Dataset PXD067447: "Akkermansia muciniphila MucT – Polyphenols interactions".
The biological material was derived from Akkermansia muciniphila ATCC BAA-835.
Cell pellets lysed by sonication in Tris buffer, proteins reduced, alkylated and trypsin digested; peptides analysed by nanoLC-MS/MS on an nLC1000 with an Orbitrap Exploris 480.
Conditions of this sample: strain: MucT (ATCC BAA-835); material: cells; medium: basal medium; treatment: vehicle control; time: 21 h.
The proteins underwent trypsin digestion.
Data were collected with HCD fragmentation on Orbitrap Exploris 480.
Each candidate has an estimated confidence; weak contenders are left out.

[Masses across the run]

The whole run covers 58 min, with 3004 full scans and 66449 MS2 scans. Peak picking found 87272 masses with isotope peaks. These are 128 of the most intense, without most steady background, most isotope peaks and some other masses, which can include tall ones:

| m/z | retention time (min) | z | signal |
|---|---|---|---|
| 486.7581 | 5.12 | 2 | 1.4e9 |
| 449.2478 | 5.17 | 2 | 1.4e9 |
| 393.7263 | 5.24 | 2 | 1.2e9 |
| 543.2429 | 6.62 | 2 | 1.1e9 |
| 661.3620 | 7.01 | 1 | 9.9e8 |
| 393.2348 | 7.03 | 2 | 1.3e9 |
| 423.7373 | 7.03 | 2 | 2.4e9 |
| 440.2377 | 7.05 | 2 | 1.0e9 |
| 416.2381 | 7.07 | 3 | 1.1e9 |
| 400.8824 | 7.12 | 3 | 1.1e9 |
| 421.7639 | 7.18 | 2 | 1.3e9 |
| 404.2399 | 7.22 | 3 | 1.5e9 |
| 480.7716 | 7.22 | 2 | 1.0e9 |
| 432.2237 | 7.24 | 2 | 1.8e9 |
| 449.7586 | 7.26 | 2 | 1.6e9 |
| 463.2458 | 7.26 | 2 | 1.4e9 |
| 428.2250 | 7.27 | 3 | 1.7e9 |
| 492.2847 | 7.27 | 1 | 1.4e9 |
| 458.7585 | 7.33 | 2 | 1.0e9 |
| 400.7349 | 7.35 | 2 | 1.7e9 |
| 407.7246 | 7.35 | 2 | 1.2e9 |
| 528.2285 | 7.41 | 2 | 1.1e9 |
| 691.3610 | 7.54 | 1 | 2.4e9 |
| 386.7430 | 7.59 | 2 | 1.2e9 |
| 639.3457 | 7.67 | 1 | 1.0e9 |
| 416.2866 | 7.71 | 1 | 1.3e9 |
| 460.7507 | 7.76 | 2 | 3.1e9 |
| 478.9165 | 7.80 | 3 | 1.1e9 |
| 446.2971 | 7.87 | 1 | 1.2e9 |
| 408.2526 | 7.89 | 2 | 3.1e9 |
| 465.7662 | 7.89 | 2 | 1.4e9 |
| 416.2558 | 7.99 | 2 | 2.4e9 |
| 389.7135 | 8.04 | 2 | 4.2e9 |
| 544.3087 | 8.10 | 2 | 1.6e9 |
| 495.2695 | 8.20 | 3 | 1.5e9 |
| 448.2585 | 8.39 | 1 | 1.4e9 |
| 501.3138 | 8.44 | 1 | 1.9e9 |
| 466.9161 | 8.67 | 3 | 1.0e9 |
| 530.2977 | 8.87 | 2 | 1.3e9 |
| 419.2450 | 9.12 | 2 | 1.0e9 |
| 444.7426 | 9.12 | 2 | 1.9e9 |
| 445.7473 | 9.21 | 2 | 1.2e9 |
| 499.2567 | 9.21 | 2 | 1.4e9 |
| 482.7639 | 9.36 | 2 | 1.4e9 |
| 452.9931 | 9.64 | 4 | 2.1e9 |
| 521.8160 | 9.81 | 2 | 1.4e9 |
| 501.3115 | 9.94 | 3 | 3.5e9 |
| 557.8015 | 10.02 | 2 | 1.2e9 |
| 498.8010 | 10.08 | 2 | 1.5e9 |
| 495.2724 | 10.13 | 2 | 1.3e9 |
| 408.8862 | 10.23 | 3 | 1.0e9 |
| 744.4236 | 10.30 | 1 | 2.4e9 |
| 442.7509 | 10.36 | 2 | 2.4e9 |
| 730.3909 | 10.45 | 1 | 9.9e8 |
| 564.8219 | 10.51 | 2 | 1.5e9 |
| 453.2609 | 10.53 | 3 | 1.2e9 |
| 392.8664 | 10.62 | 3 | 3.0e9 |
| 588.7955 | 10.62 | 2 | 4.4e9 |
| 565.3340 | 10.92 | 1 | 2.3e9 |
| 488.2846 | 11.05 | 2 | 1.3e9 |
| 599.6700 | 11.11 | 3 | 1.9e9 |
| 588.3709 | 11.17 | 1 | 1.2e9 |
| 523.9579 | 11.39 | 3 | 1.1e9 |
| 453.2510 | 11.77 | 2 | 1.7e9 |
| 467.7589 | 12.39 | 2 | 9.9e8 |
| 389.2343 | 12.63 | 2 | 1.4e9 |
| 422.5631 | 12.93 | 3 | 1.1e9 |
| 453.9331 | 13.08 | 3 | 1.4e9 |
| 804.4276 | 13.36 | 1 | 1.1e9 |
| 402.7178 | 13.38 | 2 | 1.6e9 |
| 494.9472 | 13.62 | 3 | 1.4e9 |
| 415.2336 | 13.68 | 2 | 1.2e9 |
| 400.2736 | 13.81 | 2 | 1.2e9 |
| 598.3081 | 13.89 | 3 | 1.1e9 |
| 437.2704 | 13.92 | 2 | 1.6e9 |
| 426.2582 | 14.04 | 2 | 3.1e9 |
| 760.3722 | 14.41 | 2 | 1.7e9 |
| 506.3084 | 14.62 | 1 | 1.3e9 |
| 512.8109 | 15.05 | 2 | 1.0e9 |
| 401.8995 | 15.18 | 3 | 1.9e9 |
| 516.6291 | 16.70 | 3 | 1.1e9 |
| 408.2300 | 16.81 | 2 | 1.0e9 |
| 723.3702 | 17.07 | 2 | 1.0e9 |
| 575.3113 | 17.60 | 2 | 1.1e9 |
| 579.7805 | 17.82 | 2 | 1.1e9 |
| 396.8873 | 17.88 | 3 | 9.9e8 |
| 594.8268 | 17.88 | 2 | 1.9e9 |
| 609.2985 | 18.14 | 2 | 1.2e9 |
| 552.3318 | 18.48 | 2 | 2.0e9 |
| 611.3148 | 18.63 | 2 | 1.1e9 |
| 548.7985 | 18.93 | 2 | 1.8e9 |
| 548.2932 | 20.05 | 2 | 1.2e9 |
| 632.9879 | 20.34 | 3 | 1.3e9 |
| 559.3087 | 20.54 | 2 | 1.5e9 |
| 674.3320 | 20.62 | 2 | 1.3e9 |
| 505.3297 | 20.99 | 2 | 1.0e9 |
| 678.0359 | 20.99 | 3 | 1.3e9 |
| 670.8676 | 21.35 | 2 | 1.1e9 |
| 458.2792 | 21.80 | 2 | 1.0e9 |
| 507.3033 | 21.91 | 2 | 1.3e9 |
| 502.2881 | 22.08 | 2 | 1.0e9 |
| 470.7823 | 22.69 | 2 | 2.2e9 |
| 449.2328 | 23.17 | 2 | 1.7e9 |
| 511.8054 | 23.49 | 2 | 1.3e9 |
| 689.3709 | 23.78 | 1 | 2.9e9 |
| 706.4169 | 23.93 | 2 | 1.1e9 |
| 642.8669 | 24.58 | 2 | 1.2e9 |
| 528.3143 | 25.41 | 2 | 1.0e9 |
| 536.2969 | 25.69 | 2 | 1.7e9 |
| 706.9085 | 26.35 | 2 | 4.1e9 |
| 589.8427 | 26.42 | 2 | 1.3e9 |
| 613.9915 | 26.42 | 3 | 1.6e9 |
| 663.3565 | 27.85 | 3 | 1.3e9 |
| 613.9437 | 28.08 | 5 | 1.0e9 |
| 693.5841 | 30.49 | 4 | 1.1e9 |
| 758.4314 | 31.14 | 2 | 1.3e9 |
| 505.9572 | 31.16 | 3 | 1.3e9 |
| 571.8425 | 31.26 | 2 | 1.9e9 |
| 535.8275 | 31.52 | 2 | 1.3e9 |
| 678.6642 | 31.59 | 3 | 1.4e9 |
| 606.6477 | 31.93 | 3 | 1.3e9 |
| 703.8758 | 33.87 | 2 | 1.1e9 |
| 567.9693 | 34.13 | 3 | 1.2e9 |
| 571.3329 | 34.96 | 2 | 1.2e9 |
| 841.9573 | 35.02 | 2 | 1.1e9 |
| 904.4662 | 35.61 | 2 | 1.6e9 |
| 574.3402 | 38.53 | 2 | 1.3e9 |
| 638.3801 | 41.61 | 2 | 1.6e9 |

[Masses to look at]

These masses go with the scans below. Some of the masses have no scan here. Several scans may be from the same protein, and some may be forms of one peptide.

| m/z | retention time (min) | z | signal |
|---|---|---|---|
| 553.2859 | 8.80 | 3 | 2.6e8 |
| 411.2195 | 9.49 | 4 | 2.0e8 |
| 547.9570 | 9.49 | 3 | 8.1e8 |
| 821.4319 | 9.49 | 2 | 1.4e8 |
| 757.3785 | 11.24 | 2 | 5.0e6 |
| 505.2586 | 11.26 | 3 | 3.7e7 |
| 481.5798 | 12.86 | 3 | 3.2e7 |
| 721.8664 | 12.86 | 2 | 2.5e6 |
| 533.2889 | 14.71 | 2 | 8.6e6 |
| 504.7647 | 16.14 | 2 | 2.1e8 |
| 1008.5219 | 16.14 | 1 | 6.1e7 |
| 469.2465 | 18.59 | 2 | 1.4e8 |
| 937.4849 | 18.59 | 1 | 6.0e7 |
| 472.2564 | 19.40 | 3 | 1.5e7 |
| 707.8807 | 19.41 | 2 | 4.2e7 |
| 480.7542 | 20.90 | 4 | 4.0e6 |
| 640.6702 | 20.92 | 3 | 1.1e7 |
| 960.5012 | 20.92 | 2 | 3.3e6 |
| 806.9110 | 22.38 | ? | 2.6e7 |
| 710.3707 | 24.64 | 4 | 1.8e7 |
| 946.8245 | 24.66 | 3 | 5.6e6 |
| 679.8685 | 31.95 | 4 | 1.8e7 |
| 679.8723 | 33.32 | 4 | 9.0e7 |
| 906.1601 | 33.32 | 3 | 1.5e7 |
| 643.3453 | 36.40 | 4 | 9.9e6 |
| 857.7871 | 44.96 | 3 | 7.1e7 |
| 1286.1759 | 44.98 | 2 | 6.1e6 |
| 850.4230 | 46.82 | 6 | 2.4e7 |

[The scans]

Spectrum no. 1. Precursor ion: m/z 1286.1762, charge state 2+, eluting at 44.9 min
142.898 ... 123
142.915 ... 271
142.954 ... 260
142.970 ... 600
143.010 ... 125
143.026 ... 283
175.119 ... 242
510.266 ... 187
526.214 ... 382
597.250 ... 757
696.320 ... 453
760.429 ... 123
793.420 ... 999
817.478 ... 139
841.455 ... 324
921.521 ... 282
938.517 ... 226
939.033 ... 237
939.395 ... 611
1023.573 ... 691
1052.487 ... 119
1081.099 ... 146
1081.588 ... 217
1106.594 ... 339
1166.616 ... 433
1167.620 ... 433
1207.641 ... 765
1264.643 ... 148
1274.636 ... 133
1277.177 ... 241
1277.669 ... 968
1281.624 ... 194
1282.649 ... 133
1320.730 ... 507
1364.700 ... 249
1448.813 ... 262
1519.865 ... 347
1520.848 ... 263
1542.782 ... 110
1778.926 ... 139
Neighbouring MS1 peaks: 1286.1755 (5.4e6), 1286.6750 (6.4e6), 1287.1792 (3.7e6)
Proposed sequence: [-17.0265]-QAVEDAVNEIAKITGQKPSVTYAR - very high
From: Large ribosomal subunit protein uL5 (rplE, B2UQM3)
Fragment annotation: y7 at 793.420, prec-NH3++ at 1277.669, y11 at 1207.641, b6 at 597.250, y19++ at 1023.573, b9 at 939.395, y12 at 1320.730, b7 at 696.320, b5 at 526.214, y14 at 1519.865, y10 at 1106.594, y8 at 921.521, y13 at 1448.813, b13 at 1364.700, y1 at 175.119, prec-H2O++ at 1277.177, y17++ at 938.517, y4 at 510.266, b17 at 1778.926, y14++ at 760.429, b10 at 1052.487

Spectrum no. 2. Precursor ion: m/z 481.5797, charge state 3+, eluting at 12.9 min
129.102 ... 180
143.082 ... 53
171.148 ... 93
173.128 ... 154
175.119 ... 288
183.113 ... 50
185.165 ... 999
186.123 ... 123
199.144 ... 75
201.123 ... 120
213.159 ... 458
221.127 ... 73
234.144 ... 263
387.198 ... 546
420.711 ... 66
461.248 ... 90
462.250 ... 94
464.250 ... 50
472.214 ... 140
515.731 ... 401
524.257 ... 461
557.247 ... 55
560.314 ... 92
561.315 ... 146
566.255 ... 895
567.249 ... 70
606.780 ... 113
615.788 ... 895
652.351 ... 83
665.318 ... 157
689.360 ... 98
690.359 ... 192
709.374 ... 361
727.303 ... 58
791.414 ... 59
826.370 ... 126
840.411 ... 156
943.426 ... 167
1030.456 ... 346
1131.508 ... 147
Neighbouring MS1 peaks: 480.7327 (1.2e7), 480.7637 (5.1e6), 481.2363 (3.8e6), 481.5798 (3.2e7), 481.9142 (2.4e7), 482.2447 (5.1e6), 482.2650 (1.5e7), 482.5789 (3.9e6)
Proposed sequence: IVVTSCMGKHPDR - very high
From: Large ribosomal subunit protein uL5 (rplE, B2UQM3)
Fragment annotation: a2 at 185.165, y10++ at 566.255, y11++ at 615.788, y3 at 387.198, y4 at 524.257, b2 at 213.159, y9++ at 515.731, y6 at 709.374, y9 at 1030.456, y1 at 175.119, y8 at 943.426, y12++ at 665.318, y7 at 840.411, int(VT-CO) at 173.128, y10 at 1131.508, y8++ at 472.214, int(GK) at 186.123, int(VT) at 201.123, y11-H2O++ at 606.780, int(VV-CO) at 171.148, y5 at 652.351, int(VV) at 199.144, y7++ at 420.711, y10-H2O++ at 557.247, int(VT-H2O) at 183.113

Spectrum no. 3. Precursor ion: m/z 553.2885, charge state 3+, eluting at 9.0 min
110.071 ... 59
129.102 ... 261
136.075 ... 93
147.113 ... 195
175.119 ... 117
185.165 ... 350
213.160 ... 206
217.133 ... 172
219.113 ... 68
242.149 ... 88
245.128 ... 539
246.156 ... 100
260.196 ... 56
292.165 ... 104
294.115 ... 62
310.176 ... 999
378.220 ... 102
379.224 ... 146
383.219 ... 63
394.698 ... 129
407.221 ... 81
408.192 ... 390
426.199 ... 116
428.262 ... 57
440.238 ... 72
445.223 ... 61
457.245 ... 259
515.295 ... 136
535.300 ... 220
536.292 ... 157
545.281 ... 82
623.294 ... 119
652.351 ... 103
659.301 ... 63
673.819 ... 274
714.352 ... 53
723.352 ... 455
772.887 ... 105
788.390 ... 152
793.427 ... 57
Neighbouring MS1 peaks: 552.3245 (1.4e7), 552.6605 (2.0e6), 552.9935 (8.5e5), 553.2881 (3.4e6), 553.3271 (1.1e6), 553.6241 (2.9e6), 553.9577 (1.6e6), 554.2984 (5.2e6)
Compared with scan 2, the neutral mass is about 215.13 Da heavier. Shared peaks include that scan's b2. Moved by the same mass, divided by the ion's charge: that scan's y9++ to 623.294 (y10++ here), y10++ to 673.819 (y11++ here), y11++ to 723.352 (y12++ here), y12++ to 772.887 (y13++ here).
Proposed sequence: IVVTSC[+71.0371]M[+15.9949]GKHPDRK - moderate
From: Large ribosomal subunit protein uL5 (rplE, B2UQM3), if the peptide is right
Fragment annotation: y12++ at 723.352, a2 at 185.165, y11++ at 673.819, y1-H2O at 129.102, b2 at 213.160, y1 at 147.113, y4 at 515.295, y10++ at 623.294, y13++ at 772.887, y5 at 652.351, imm. H at 110.071, y12-H2O++ at 714.352

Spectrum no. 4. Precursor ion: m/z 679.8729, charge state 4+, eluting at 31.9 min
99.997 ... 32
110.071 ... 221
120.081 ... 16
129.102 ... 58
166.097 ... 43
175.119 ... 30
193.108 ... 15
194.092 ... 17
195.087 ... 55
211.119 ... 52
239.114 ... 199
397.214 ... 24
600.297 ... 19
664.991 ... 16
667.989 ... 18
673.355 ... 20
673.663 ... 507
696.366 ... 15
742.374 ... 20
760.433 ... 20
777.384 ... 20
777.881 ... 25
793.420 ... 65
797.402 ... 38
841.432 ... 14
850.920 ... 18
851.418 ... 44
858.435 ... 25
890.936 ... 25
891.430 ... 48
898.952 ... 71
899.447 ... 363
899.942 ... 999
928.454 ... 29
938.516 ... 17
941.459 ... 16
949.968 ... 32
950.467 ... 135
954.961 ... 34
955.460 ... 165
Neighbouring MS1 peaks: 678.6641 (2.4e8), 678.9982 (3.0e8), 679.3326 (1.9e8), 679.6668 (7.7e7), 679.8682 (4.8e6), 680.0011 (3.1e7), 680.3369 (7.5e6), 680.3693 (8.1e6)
Compared with scan 1, this peptide measures about 145.12 Da heavier. The peaks in common include that scan's y1, y7, y14++ and y17++. Moved by the same mass: scan 1's b6 to 742.374 (b7 here), b7 to 841.432 (b8 here).
Proposed sequence: KQAVEDAVNEIAKITGQKPSVTYAR - high
From: Large ribosomal subunit protein uL5 (rplE, B2UQM3)
Fragment annotation: y7 at 793.420, y1 at 175.119, y7++ at 397.214, y14++ at 760.433, b7 at 742.374, y17++ at 938.516, b2-H2O++ at 120.081, y6 at 696.366, b8 at 841.432

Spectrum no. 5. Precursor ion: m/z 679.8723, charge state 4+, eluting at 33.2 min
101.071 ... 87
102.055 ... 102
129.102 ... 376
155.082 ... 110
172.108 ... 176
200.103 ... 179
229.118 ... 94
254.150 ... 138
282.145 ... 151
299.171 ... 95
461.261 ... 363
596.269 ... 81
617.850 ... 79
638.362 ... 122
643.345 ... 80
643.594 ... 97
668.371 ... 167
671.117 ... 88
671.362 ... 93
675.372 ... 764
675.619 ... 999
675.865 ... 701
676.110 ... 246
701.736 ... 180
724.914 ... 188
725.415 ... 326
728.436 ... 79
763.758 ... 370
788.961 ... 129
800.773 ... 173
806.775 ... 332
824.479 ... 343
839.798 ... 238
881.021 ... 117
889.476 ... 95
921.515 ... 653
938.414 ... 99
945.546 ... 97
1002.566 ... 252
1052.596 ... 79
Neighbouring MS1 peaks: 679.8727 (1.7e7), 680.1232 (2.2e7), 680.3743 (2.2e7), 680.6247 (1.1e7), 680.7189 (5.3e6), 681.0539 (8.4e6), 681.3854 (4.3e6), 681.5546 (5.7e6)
Proposed sequence: QAVEDAVNEIAKITGQKPSVTYARK - very high
From: Large ribosomal subunit protein uL5 (rplE, B2UQM3)
Fragment annotation: prec-NH3++++ at 675.619, prec-H2O++++ at 675.372, prec-NH3++++ M+1 at 675.865, y8 at 921.515, y1-H2O at 129.102, y21+++ at 763.758, y8++ at 461.261, y22+++ at 806.775, y20+++ at 725.415, y18++ at 1002.566, prec-NH3++++ M+2 at 676.110, y23+++ at 839.798, y13++ at 724.914, y19+++ at 701.736, b2 at 200.103, a2 at 172.108, y12++ at 668.371, b3-NH3 at 282.145, y14++ at 788.961, y5 at 638.362, y16++ at 881.021, imm. E at 102.055, b9-H2O at 938.414, y17++ at 945.546, b3 at 299.171, b17-H2O++ at 889.476, int(VE) at 229.118, a1 at 101.071, b6-H2O at 596.269, y11++ at 617.850

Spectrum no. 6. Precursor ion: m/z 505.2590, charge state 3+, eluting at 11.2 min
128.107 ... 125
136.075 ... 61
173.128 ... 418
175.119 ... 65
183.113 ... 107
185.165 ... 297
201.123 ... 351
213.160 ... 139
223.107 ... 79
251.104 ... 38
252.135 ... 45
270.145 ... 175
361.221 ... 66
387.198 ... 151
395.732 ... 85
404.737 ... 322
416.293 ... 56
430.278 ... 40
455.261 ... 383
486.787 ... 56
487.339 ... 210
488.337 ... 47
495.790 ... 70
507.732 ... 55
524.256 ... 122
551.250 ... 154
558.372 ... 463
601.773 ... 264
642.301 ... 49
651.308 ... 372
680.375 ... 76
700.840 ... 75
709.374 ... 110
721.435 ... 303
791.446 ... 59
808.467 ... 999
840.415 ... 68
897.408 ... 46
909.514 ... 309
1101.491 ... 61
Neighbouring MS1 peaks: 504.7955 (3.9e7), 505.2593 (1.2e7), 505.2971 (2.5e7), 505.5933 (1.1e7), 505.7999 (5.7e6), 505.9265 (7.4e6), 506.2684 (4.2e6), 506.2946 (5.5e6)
Compared with scan 2, this peptide measures about 71.04 Da heavier. Recurring here: that scan's b2, y1, y3, y4, y6 and y7. Shifted by that mass, divided by the ion's charge: scan 2's y8++ to 507.732, y9 to 1101.491, y9++ to 551.250, y10++ to 601.773, y11++ to 651.308.
Proposed sequence: IVVTSC[+71.0371]MGKHPDR - high
From: Large ribosomal subunit protein uL5 (rplE, B2UQM3)
Fragment annotation: y11++ at 651.308, a2 at 185.165, y10++ at 601.773, y9++ at 551.250, y3 at 387.198, b2 at 213.160, y4 at 524.256, y6 at 709.374, y12++ at 700.840, y7 at 840.415, y1 at 175.119, y9 at 1101.491, y8++ at 507.732, y11-H2O++ at 642.301

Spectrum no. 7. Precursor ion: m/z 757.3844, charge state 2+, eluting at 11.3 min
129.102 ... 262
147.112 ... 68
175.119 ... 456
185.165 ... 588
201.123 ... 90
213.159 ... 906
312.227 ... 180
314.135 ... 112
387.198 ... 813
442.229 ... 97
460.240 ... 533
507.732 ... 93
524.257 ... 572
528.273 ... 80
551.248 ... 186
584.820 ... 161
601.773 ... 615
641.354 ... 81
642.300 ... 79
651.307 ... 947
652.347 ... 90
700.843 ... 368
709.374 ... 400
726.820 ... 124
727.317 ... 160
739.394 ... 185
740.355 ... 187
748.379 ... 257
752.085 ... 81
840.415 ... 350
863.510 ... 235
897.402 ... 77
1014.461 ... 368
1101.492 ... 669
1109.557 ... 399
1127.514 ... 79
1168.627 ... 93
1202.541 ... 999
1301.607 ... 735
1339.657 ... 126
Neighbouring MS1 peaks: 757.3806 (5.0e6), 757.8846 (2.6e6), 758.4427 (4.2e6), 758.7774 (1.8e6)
The same neutral mass as scan 6, at another charge and at about the same time. Shared peaks include that scan's y6, y7, y8++, y9, y9++, y10++, y11++ and y12++.
Proposed sequence: IVVTSC[+71.0371]MGKHPDR - high
From: Large ribosomal subunit protein uL5 (rplE, B2UQM3)
Fragment annotation: y10 at 1202.541, y11++ at 651.307, b2 at 213.159, y3 at 387.198, y11 at 1301.607, y9 at 1101.492, y10++ at 601.773, a2 at 185.165, y4 at 524.257, y1 at 175.119, y6 at 709.374, b10-H2O at 1109.557, y12++ at 700.843, y8 at 1014.461, y7 at 840.415, prec-H2O++ at 748.379, y9++ at 551.248, b3 at 312.227, b12 at 1339.657, y8++ at 507.732, y5 at 652.347, int(VT) at 201.123, y11-H2O++ at 642.300

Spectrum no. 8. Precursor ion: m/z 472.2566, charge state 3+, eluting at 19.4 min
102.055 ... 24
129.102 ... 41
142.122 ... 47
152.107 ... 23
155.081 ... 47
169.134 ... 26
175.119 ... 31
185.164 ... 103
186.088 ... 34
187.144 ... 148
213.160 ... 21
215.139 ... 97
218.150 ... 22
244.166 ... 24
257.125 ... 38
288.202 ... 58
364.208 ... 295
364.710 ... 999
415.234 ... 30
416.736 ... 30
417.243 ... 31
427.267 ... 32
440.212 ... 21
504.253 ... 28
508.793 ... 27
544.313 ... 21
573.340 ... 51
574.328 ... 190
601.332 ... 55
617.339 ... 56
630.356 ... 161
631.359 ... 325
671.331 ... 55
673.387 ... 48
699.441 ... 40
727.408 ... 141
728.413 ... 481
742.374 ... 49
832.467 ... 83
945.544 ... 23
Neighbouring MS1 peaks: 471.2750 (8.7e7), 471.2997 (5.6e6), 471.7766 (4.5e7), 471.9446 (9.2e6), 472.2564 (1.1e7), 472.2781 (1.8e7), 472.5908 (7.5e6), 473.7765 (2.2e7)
Proposed sequence: KQAVEDAVNEIAK - high
From: Large ribosomal subunit protein uL5 (rplE, B2UQM3)
Fragment annotation: b6 at 671.331, b7 at 742.374, y6 at 673.387, y1-H2O at 129.102, b4 at 427.267, imm. E at 102.055, y2 at 218.150
Probably mixed in: LTPGGVELR (2+), giving y1 at 175.119, b2 at 215.139, y2 at 288.202, y3 at 417.243, y5 at 573.340, y6 at 630.356, y7 at 727.408

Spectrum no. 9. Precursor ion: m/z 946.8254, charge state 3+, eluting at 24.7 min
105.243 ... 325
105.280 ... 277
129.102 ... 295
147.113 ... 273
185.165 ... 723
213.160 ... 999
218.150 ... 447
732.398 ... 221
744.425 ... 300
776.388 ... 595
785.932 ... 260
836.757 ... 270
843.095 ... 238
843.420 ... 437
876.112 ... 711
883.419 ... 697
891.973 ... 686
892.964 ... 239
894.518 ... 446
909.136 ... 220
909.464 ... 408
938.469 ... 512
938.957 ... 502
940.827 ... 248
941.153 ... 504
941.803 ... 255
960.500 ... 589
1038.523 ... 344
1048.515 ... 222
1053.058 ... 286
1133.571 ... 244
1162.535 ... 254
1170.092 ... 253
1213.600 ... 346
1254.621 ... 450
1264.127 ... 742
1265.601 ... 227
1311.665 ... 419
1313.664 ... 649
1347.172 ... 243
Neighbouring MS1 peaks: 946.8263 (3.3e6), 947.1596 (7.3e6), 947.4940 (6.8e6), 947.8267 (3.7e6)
Compared with scan 2, this peptide measures about 1395.74 Da heavier. Shared peaks include that scan's b2. Moved by the same mass, divided by the ion's charge: that scan's y8++ to 1170.092 (y21++ here), y9++ to 1213.600 (y22++ here), y10++ to 1264.127 (y23++ here), y11++ to 1313.664 (y24++ here).
Proposed sequence: IVVTSCMGKHPDRKQAVEDAVNEIAK - high
From: Large ribosomal subunit protein uL5 (rplE, B2UQM3)
Fragment annotation: b2 at 213.160, y23++ at 1264.127, a2 at 185.165, y24+++ at 876.112, y16++ at 891.973, y24++ at 1313.664, y17++ at 960.500, prec-NH3+++ at 941.153, b23++ at 1254.621, y2 at 218.150, y25+++ M+1 at 909.464, y22++ at 1213.600, b10-H2O at 1038.523, y7 at 744.425, y1-H2O at 129.102, y19++ at 1053.058, y1 at 147.113, y14++ at 785.932, y21++ at 1170.092, prec-H2O+++ at 940.827, y25+++ at 909.136

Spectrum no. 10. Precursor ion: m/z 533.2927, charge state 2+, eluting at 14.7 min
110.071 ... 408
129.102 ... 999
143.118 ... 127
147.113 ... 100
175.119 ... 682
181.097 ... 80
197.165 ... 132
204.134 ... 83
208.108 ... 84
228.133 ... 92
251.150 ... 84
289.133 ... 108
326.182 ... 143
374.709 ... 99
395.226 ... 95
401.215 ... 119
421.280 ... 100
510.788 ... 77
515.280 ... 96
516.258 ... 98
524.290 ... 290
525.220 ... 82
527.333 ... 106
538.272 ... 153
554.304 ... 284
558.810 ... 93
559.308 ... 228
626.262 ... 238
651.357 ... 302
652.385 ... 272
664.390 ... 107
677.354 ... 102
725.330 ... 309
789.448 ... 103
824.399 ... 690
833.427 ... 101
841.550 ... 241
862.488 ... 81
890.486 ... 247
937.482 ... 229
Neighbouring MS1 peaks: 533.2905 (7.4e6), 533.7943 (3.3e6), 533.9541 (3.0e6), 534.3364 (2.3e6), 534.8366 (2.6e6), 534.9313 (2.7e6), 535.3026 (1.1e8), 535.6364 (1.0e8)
Proposed sequence: KIVVTSCMGK - very high
From: Large ribosomal subunit protein uL5 (rplE, B2UQM3)
Fragment annotation: y1-H2O at 129.102, y8 at 824.399, y7 at 725.330, prec-H2O++ at 524.290, y6 at 626.262, y9 at 937.482, y1 at 147.113, y2 at 204.134, y5 at 525.220

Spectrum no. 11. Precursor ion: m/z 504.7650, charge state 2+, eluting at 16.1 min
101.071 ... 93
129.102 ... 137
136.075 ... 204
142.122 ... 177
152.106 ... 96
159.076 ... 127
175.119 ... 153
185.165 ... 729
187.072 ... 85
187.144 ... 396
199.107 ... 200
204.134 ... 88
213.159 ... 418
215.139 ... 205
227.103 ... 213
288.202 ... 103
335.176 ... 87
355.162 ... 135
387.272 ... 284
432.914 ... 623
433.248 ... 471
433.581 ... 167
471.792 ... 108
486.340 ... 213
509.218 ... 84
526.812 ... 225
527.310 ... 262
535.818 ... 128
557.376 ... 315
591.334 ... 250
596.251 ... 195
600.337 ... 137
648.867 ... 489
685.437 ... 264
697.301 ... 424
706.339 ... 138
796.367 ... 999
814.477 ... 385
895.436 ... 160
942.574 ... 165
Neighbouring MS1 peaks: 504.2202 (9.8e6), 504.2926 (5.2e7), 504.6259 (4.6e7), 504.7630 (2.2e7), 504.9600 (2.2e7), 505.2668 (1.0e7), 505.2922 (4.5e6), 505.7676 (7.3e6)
Compared with scan 7, this peptide measures about 505.24 Da lighter. Shared peaks include that scan's b2. Shifted by that mass: scan 7's y6 to 204.134 (y2 here), y7 to 335.176 (y3 here), y8 to 509.218 (y4 here), y9 to 596.251 (y5 here), y10 to 697.301 (y6 here).
Proposed sequence: IVVTSC[+71.0371]MGK - high
From: Large ribosomal subunit protein uL5 (rplE, B2UQM3)
Fragment annotation: y7 at 796.367, a2 at 185.165, y6 at 697.301, b2 at 213.159, y5 at 596.251, y8 at 895.436, y1-H2O at 129.102, y2 at 204.134, y3 at 335.176, y4 at 509.218

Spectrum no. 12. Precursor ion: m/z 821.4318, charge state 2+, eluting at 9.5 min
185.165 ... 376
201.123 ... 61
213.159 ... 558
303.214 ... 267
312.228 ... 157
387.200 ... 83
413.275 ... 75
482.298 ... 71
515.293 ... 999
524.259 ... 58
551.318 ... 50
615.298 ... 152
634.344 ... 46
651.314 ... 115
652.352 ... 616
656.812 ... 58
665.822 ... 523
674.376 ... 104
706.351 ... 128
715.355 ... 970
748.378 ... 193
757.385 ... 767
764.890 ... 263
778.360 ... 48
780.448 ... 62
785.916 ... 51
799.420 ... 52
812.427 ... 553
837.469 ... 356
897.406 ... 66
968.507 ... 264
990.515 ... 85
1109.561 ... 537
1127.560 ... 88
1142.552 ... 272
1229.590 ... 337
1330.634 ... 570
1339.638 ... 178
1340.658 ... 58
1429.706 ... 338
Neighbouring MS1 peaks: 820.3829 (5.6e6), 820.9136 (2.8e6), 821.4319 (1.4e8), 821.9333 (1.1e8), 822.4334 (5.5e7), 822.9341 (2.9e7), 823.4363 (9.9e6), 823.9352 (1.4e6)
Against scan 6, this peptide measures about 128.09 Da heavier. The peaks in common include scan 6's b2. Moved by the same mass: scan 6's y1 to 303.214 (y2 here), y3 to 515.293 (y4 here), y4 to 652.352 (y5 here), y6 to 837.469 (y7 here), y7 to 968.507 (y8 here).
Proposed sequence: IVVTSC[+71.0371]MGKHPDRK - high
From: Large ribosomal subunit protein uL5 (rplE, B2UQM3)
Fragment annotation: y4 at 515.293, y12++ at 715.355, y5 at 652.352, y11 at 1330.634, b2 at 213.159, prec-H2O++ at 812.427, b10-H2O at 1109.561, y11++ at 665.822, a2 at 185.165, y7 at 837.469, y12 at 1429.706, y10 at 1229.590, y9 at 1142.552, y2 at 303.214, y8 at 968.507, y13++ at 764.890, b13++ at 748.378, b12 at 1339.638, b3 at 312.228, y10++ at 615.298, y12-H2O++ at 706.351, b10 at 1127.560, b9 at 990.515, b4 at 413.275, b5-H2O at 482.298, y6 at 780.448, int(VT) at 201.123, y11-H2O++ at 656.812, y5-H2O at 634.344

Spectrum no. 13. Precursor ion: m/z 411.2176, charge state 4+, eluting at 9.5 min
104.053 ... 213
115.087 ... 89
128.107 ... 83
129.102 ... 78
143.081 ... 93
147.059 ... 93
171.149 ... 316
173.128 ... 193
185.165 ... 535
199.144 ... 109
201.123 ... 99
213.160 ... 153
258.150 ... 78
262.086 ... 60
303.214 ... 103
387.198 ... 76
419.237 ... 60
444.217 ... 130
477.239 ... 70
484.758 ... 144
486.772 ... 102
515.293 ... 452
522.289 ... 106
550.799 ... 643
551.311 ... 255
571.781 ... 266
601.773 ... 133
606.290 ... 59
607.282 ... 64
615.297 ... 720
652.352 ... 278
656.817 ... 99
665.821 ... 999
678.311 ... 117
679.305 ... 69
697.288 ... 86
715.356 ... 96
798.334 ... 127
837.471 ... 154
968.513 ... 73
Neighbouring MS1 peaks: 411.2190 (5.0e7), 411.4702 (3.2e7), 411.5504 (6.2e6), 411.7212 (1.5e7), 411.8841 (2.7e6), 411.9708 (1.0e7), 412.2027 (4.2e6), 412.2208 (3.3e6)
The same neutral mass as scan 12, at another charge and at about the same time. Shared peaks include that scan's y2, y4, y5, y7, y8, y10++, y11++ and y12++.
Proposed sequence: IVVTSC[+71.0371]MGKHPDRK - high
From: Large ribosomal subunit protein uL5 (rplE, B2UQM3)
Fragment annotation: y11++ at 665.821, y10++ at 615.297, a2 at 185.165, y4 at 515.293, int(VV-CO) at 171.149, y5 at 652.352, y9++ at 571.781, imm. M at 104.053, int(VT-CO) at 173.128, y7 at 837.471, b2 at 213.160, y8++ at 484.758, y11+++ at 444.217, int(VV) at 199.144, y2 at 303.214, y11-H2O++ at 656.817, int(VT) at 201.123, y12++ at 715.356, y1-H2O at 129.102, y4++ at 258.150, y8 at 968.513, y12+++ at 477.239, y7++ at 419.237, int(SC[+71.0371]) at 262.086, y10-H2O++ at 606.290

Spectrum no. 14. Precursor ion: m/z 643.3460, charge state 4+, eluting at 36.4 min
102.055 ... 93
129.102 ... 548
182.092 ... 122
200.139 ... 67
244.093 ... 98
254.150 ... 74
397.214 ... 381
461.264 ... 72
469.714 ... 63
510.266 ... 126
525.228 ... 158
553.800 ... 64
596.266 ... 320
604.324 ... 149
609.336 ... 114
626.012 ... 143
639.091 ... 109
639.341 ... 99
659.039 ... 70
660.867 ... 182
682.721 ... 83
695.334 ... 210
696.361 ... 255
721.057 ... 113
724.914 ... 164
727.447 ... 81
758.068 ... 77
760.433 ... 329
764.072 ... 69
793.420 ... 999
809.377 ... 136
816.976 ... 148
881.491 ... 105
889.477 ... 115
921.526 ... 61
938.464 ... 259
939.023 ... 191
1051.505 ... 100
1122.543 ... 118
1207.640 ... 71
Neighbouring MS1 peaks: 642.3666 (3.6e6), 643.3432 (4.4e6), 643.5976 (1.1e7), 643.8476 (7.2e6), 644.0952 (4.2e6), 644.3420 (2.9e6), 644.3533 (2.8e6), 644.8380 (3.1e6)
Proposed sequence: QAVE[-18.0106]DAVNEIAKITGQKPSVTYAR - very low; or QAVEDAVNE[-18.0106]IAKITGQKPSVTYAR - very low; or QAVED[-18.0106]AVNEIAKITGQKPSVTYAR - very low
From: Large ribosomal subunit protein uL5 (rplE, B2UQM3)
Fragment annotation (top candidate): y7 at 793.420, y7++ at 397.214, y14++ at 760.433, b6 at 596.266, y6 at 696.361, b7 at 695.334, y12++ at 660.867, y13++ at 724.914, b5 at 525.228, y11++ at 604.324, y15++ at 816.976, y17+++ at 626.012, b8 at 809.377, y4 at 510.266, b2-H2O at 182.092, b11 at 1122.543, b17++ at 889.477, y5 at 609.336, y20+++ at 721.057, prec-NH3++++ at 639.091, y16++ at 881.491, b10 at 1051.505, prec-NH3++++ M+1 at 639.341, int(NE) at 244.093, imm. E at 102.055, y19+++ at 682.721, y21+++ at 758.068, y8++ at 461.264, y11 at 1207.640, y18+++ at 659.039, int(AK) at 200.139, y10++ at 553.800

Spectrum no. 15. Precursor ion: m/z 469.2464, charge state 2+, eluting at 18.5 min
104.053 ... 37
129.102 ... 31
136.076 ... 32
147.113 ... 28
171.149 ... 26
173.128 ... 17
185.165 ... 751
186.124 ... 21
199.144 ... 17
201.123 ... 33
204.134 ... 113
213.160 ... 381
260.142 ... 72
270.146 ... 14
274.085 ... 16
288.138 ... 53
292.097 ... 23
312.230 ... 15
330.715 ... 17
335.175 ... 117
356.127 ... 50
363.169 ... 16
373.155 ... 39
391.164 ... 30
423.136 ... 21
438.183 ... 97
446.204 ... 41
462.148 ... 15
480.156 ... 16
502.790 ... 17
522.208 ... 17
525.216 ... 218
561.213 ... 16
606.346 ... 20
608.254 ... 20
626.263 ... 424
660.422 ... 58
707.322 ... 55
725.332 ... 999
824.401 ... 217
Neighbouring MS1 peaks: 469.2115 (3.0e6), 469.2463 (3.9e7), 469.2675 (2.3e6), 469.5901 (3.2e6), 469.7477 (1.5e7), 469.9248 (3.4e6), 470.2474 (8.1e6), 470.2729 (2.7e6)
Compared with scan 11, the neutral mass is about 71.04 Da lighter. Recurring here: that scan's b2, y2 and y3. Shifted by that mass: that scan's y4 to 438.183, y5 to 525.216, y6 to 626.263, y7 to 725.332, y8 to 824.401.
Proposed sequence: IVVTSCMGK - very high
From: Large ribosomal subunit protein uL5 (rplE, B2UQM3)
Fragment annotation: y7 at 725.332, a2 at 185.165, y6 at 626.263, b2 at 213.160, y5 at 525.216, y8 at 824.401, y3 at 335.175, y2 at 204.134, y4 at 438.183, y7-H2O at 707.322, imm. M at 104.053, int(VT) at 201.123, y1-H2O at 129.102, int(VTSC) at 391.164, y1 at 147.113, int(VV-CO) at 171.149, int(TSC) at 292.097, y2-H2O at 186.124, int(TSCM) at 423.136, y6-H2O at 608.254, int(VV) at 199.144, int(VT-CO) at 173.128, y7++ at 363.169, int(TSC-H2O) at 274.085, b3 at 312.230

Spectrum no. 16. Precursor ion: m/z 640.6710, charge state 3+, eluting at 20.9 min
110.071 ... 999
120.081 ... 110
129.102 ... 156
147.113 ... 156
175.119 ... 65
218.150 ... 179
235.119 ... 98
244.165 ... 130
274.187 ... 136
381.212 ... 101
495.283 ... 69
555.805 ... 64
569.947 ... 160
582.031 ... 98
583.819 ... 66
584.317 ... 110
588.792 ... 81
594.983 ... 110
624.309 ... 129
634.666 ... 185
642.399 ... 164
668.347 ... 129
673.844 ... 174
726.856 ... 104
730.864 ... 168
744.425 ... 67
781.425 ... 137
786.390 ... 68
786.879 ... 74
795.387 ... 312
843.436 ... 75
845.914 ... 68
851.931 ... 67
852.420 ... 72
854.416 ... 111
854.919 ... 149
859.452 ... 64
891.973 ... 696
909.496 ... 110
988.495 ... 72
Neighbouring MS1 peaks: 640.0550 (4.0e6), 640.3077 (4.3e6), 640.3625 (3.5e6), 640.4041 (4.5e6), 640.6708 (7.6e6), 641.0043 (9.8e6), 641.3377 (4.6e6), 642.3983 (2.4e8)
Compared with scan 9, the neutral mass is about 918.46 Da lighter. Recurring here: scan 9's y1, y2, y7 and y16++. Shifted by that mass, divided by the ion's charge: that scan's b23++ to 795.387 (b14++ here).
Proposed sequence: HPDRKQAVEDAVNEIAK - very high
From: Large ribosomal subunit protein uL5 (rplE, B2UQM3)
Fragment annotation: imm. H at 110.071, y16++ at 891.973, b14++ at 795.387, prec-H2O+++ at 634.666, y2 at 218.150, b12++ at 673.844, b13++ at 730.864, y1 at 147.113, y1-H2O at 129.102, b11++ at 624.309, y16+++ at 594.983, b2 at 235.119, b10++ at 588.792, b14-NH3++ at 786.879, y9 at 988.495, b15++ at 851.931, y7 at 744.425, y8 at 859.452

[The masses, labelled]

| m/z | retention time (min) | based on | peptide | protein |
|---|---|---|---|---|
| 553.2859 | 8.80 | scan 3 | IVVTSC[+71.0371]M[+15.9949]GKHPDRK (uncertain) | rplE, if the peptide is right |
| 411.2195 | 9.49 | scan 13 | IVVTSC[+71.0371]MGKHPDRK | rplE |
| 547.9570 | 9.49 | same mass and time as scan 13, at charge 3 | IVVTSC[+71.0371]MGKHPDRK | rplE |
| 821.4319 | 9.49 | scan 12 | IVVTSC[+71.0371]MGKHPDRK | rplE |
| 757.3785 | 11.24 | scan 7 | IVVTSC[+71.0371]MGKHPDR | rplE |
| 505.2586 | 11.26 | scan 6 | IVVTSC[+71.0371]MGKHPDR | rplE |
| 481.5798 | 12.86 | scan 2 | IVVTSCMGKHPDR | rplE |
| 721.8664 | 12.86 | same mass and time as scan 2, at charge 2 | IVVTSCMGKHPDR | rplE |
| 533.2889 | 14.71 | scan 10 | KIVVTSCMGK | rplE |
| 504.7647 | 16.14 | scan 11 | IVVTSC[+71.0371]MGK | rplE |
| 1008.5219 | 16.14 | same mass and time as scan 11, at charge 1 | IVVTSC[+71.0371]MGK | rplE |
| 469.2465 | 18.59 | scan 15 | IVVTSCMGK | rplE |
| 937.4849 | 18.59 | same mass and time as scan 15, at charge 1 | IVVTSCMGK | rplE |
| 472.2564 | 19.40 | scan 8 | KQAVEDAVNEIAK | rplE |
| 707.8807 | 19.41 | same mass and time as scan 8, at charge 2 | KQAVEDAVNEIAK | rplE |
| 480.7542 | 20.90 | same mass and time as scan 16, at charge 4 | HPDRKQAVEDAVNEIAK | rplE |
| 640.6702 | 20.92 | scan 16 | HPDRKQAVEDAVNEIAK | rplE |
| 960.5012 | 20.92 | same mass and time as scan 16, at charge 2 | HPDRKQAVEDAVNEIAK | rplE |
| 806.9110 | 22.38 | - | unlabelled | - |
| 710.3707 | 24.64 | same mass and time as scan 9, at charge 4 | IVVTSCMGKHPDRKQAVEDAVNEIAK | rplE |
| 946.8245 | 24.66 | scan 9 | IVVTSCMGKHPDRKQAVEDAVNEIAK | rplE |
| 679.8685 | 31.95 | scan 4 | KQAVEDAVNEIAKITGQKPSVTYAR | rplE |
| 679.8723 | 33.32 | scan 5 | QAVEDAVNEIAKITGQKPSVTYARK | rplE |
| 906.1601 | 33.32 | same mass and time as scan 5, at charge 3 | QAVEDAVNEIAKITGQKPSVTYARK | rplE |
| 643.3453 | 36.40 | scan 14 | QAVE[-18.0106]DAVNEIAKITGQKPSVTYAR (site uncertain) | rplE |
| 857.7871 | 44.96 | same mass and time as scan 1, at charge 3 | [-17.0265]-QAVEDAVNEIAKITGQKPSVTYAR | rplE |
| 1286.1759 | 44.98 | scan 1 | [-17.0265]-QAVEDAVNEIAKITGQKPSVTYAR | rplE |
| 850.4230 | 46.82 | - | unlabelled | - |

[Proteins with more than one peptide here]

- Scans 1, 2, 4, 5, 6, 7, 8, 9, 10, 11, 12, 13, 14, 15 and 16: 10 peptides of Large ribosomal subunit protein uL5 (rplE, B2UQM3). These scans cover residues 35-74 of its 193 residues. Scan 3 may belong here too.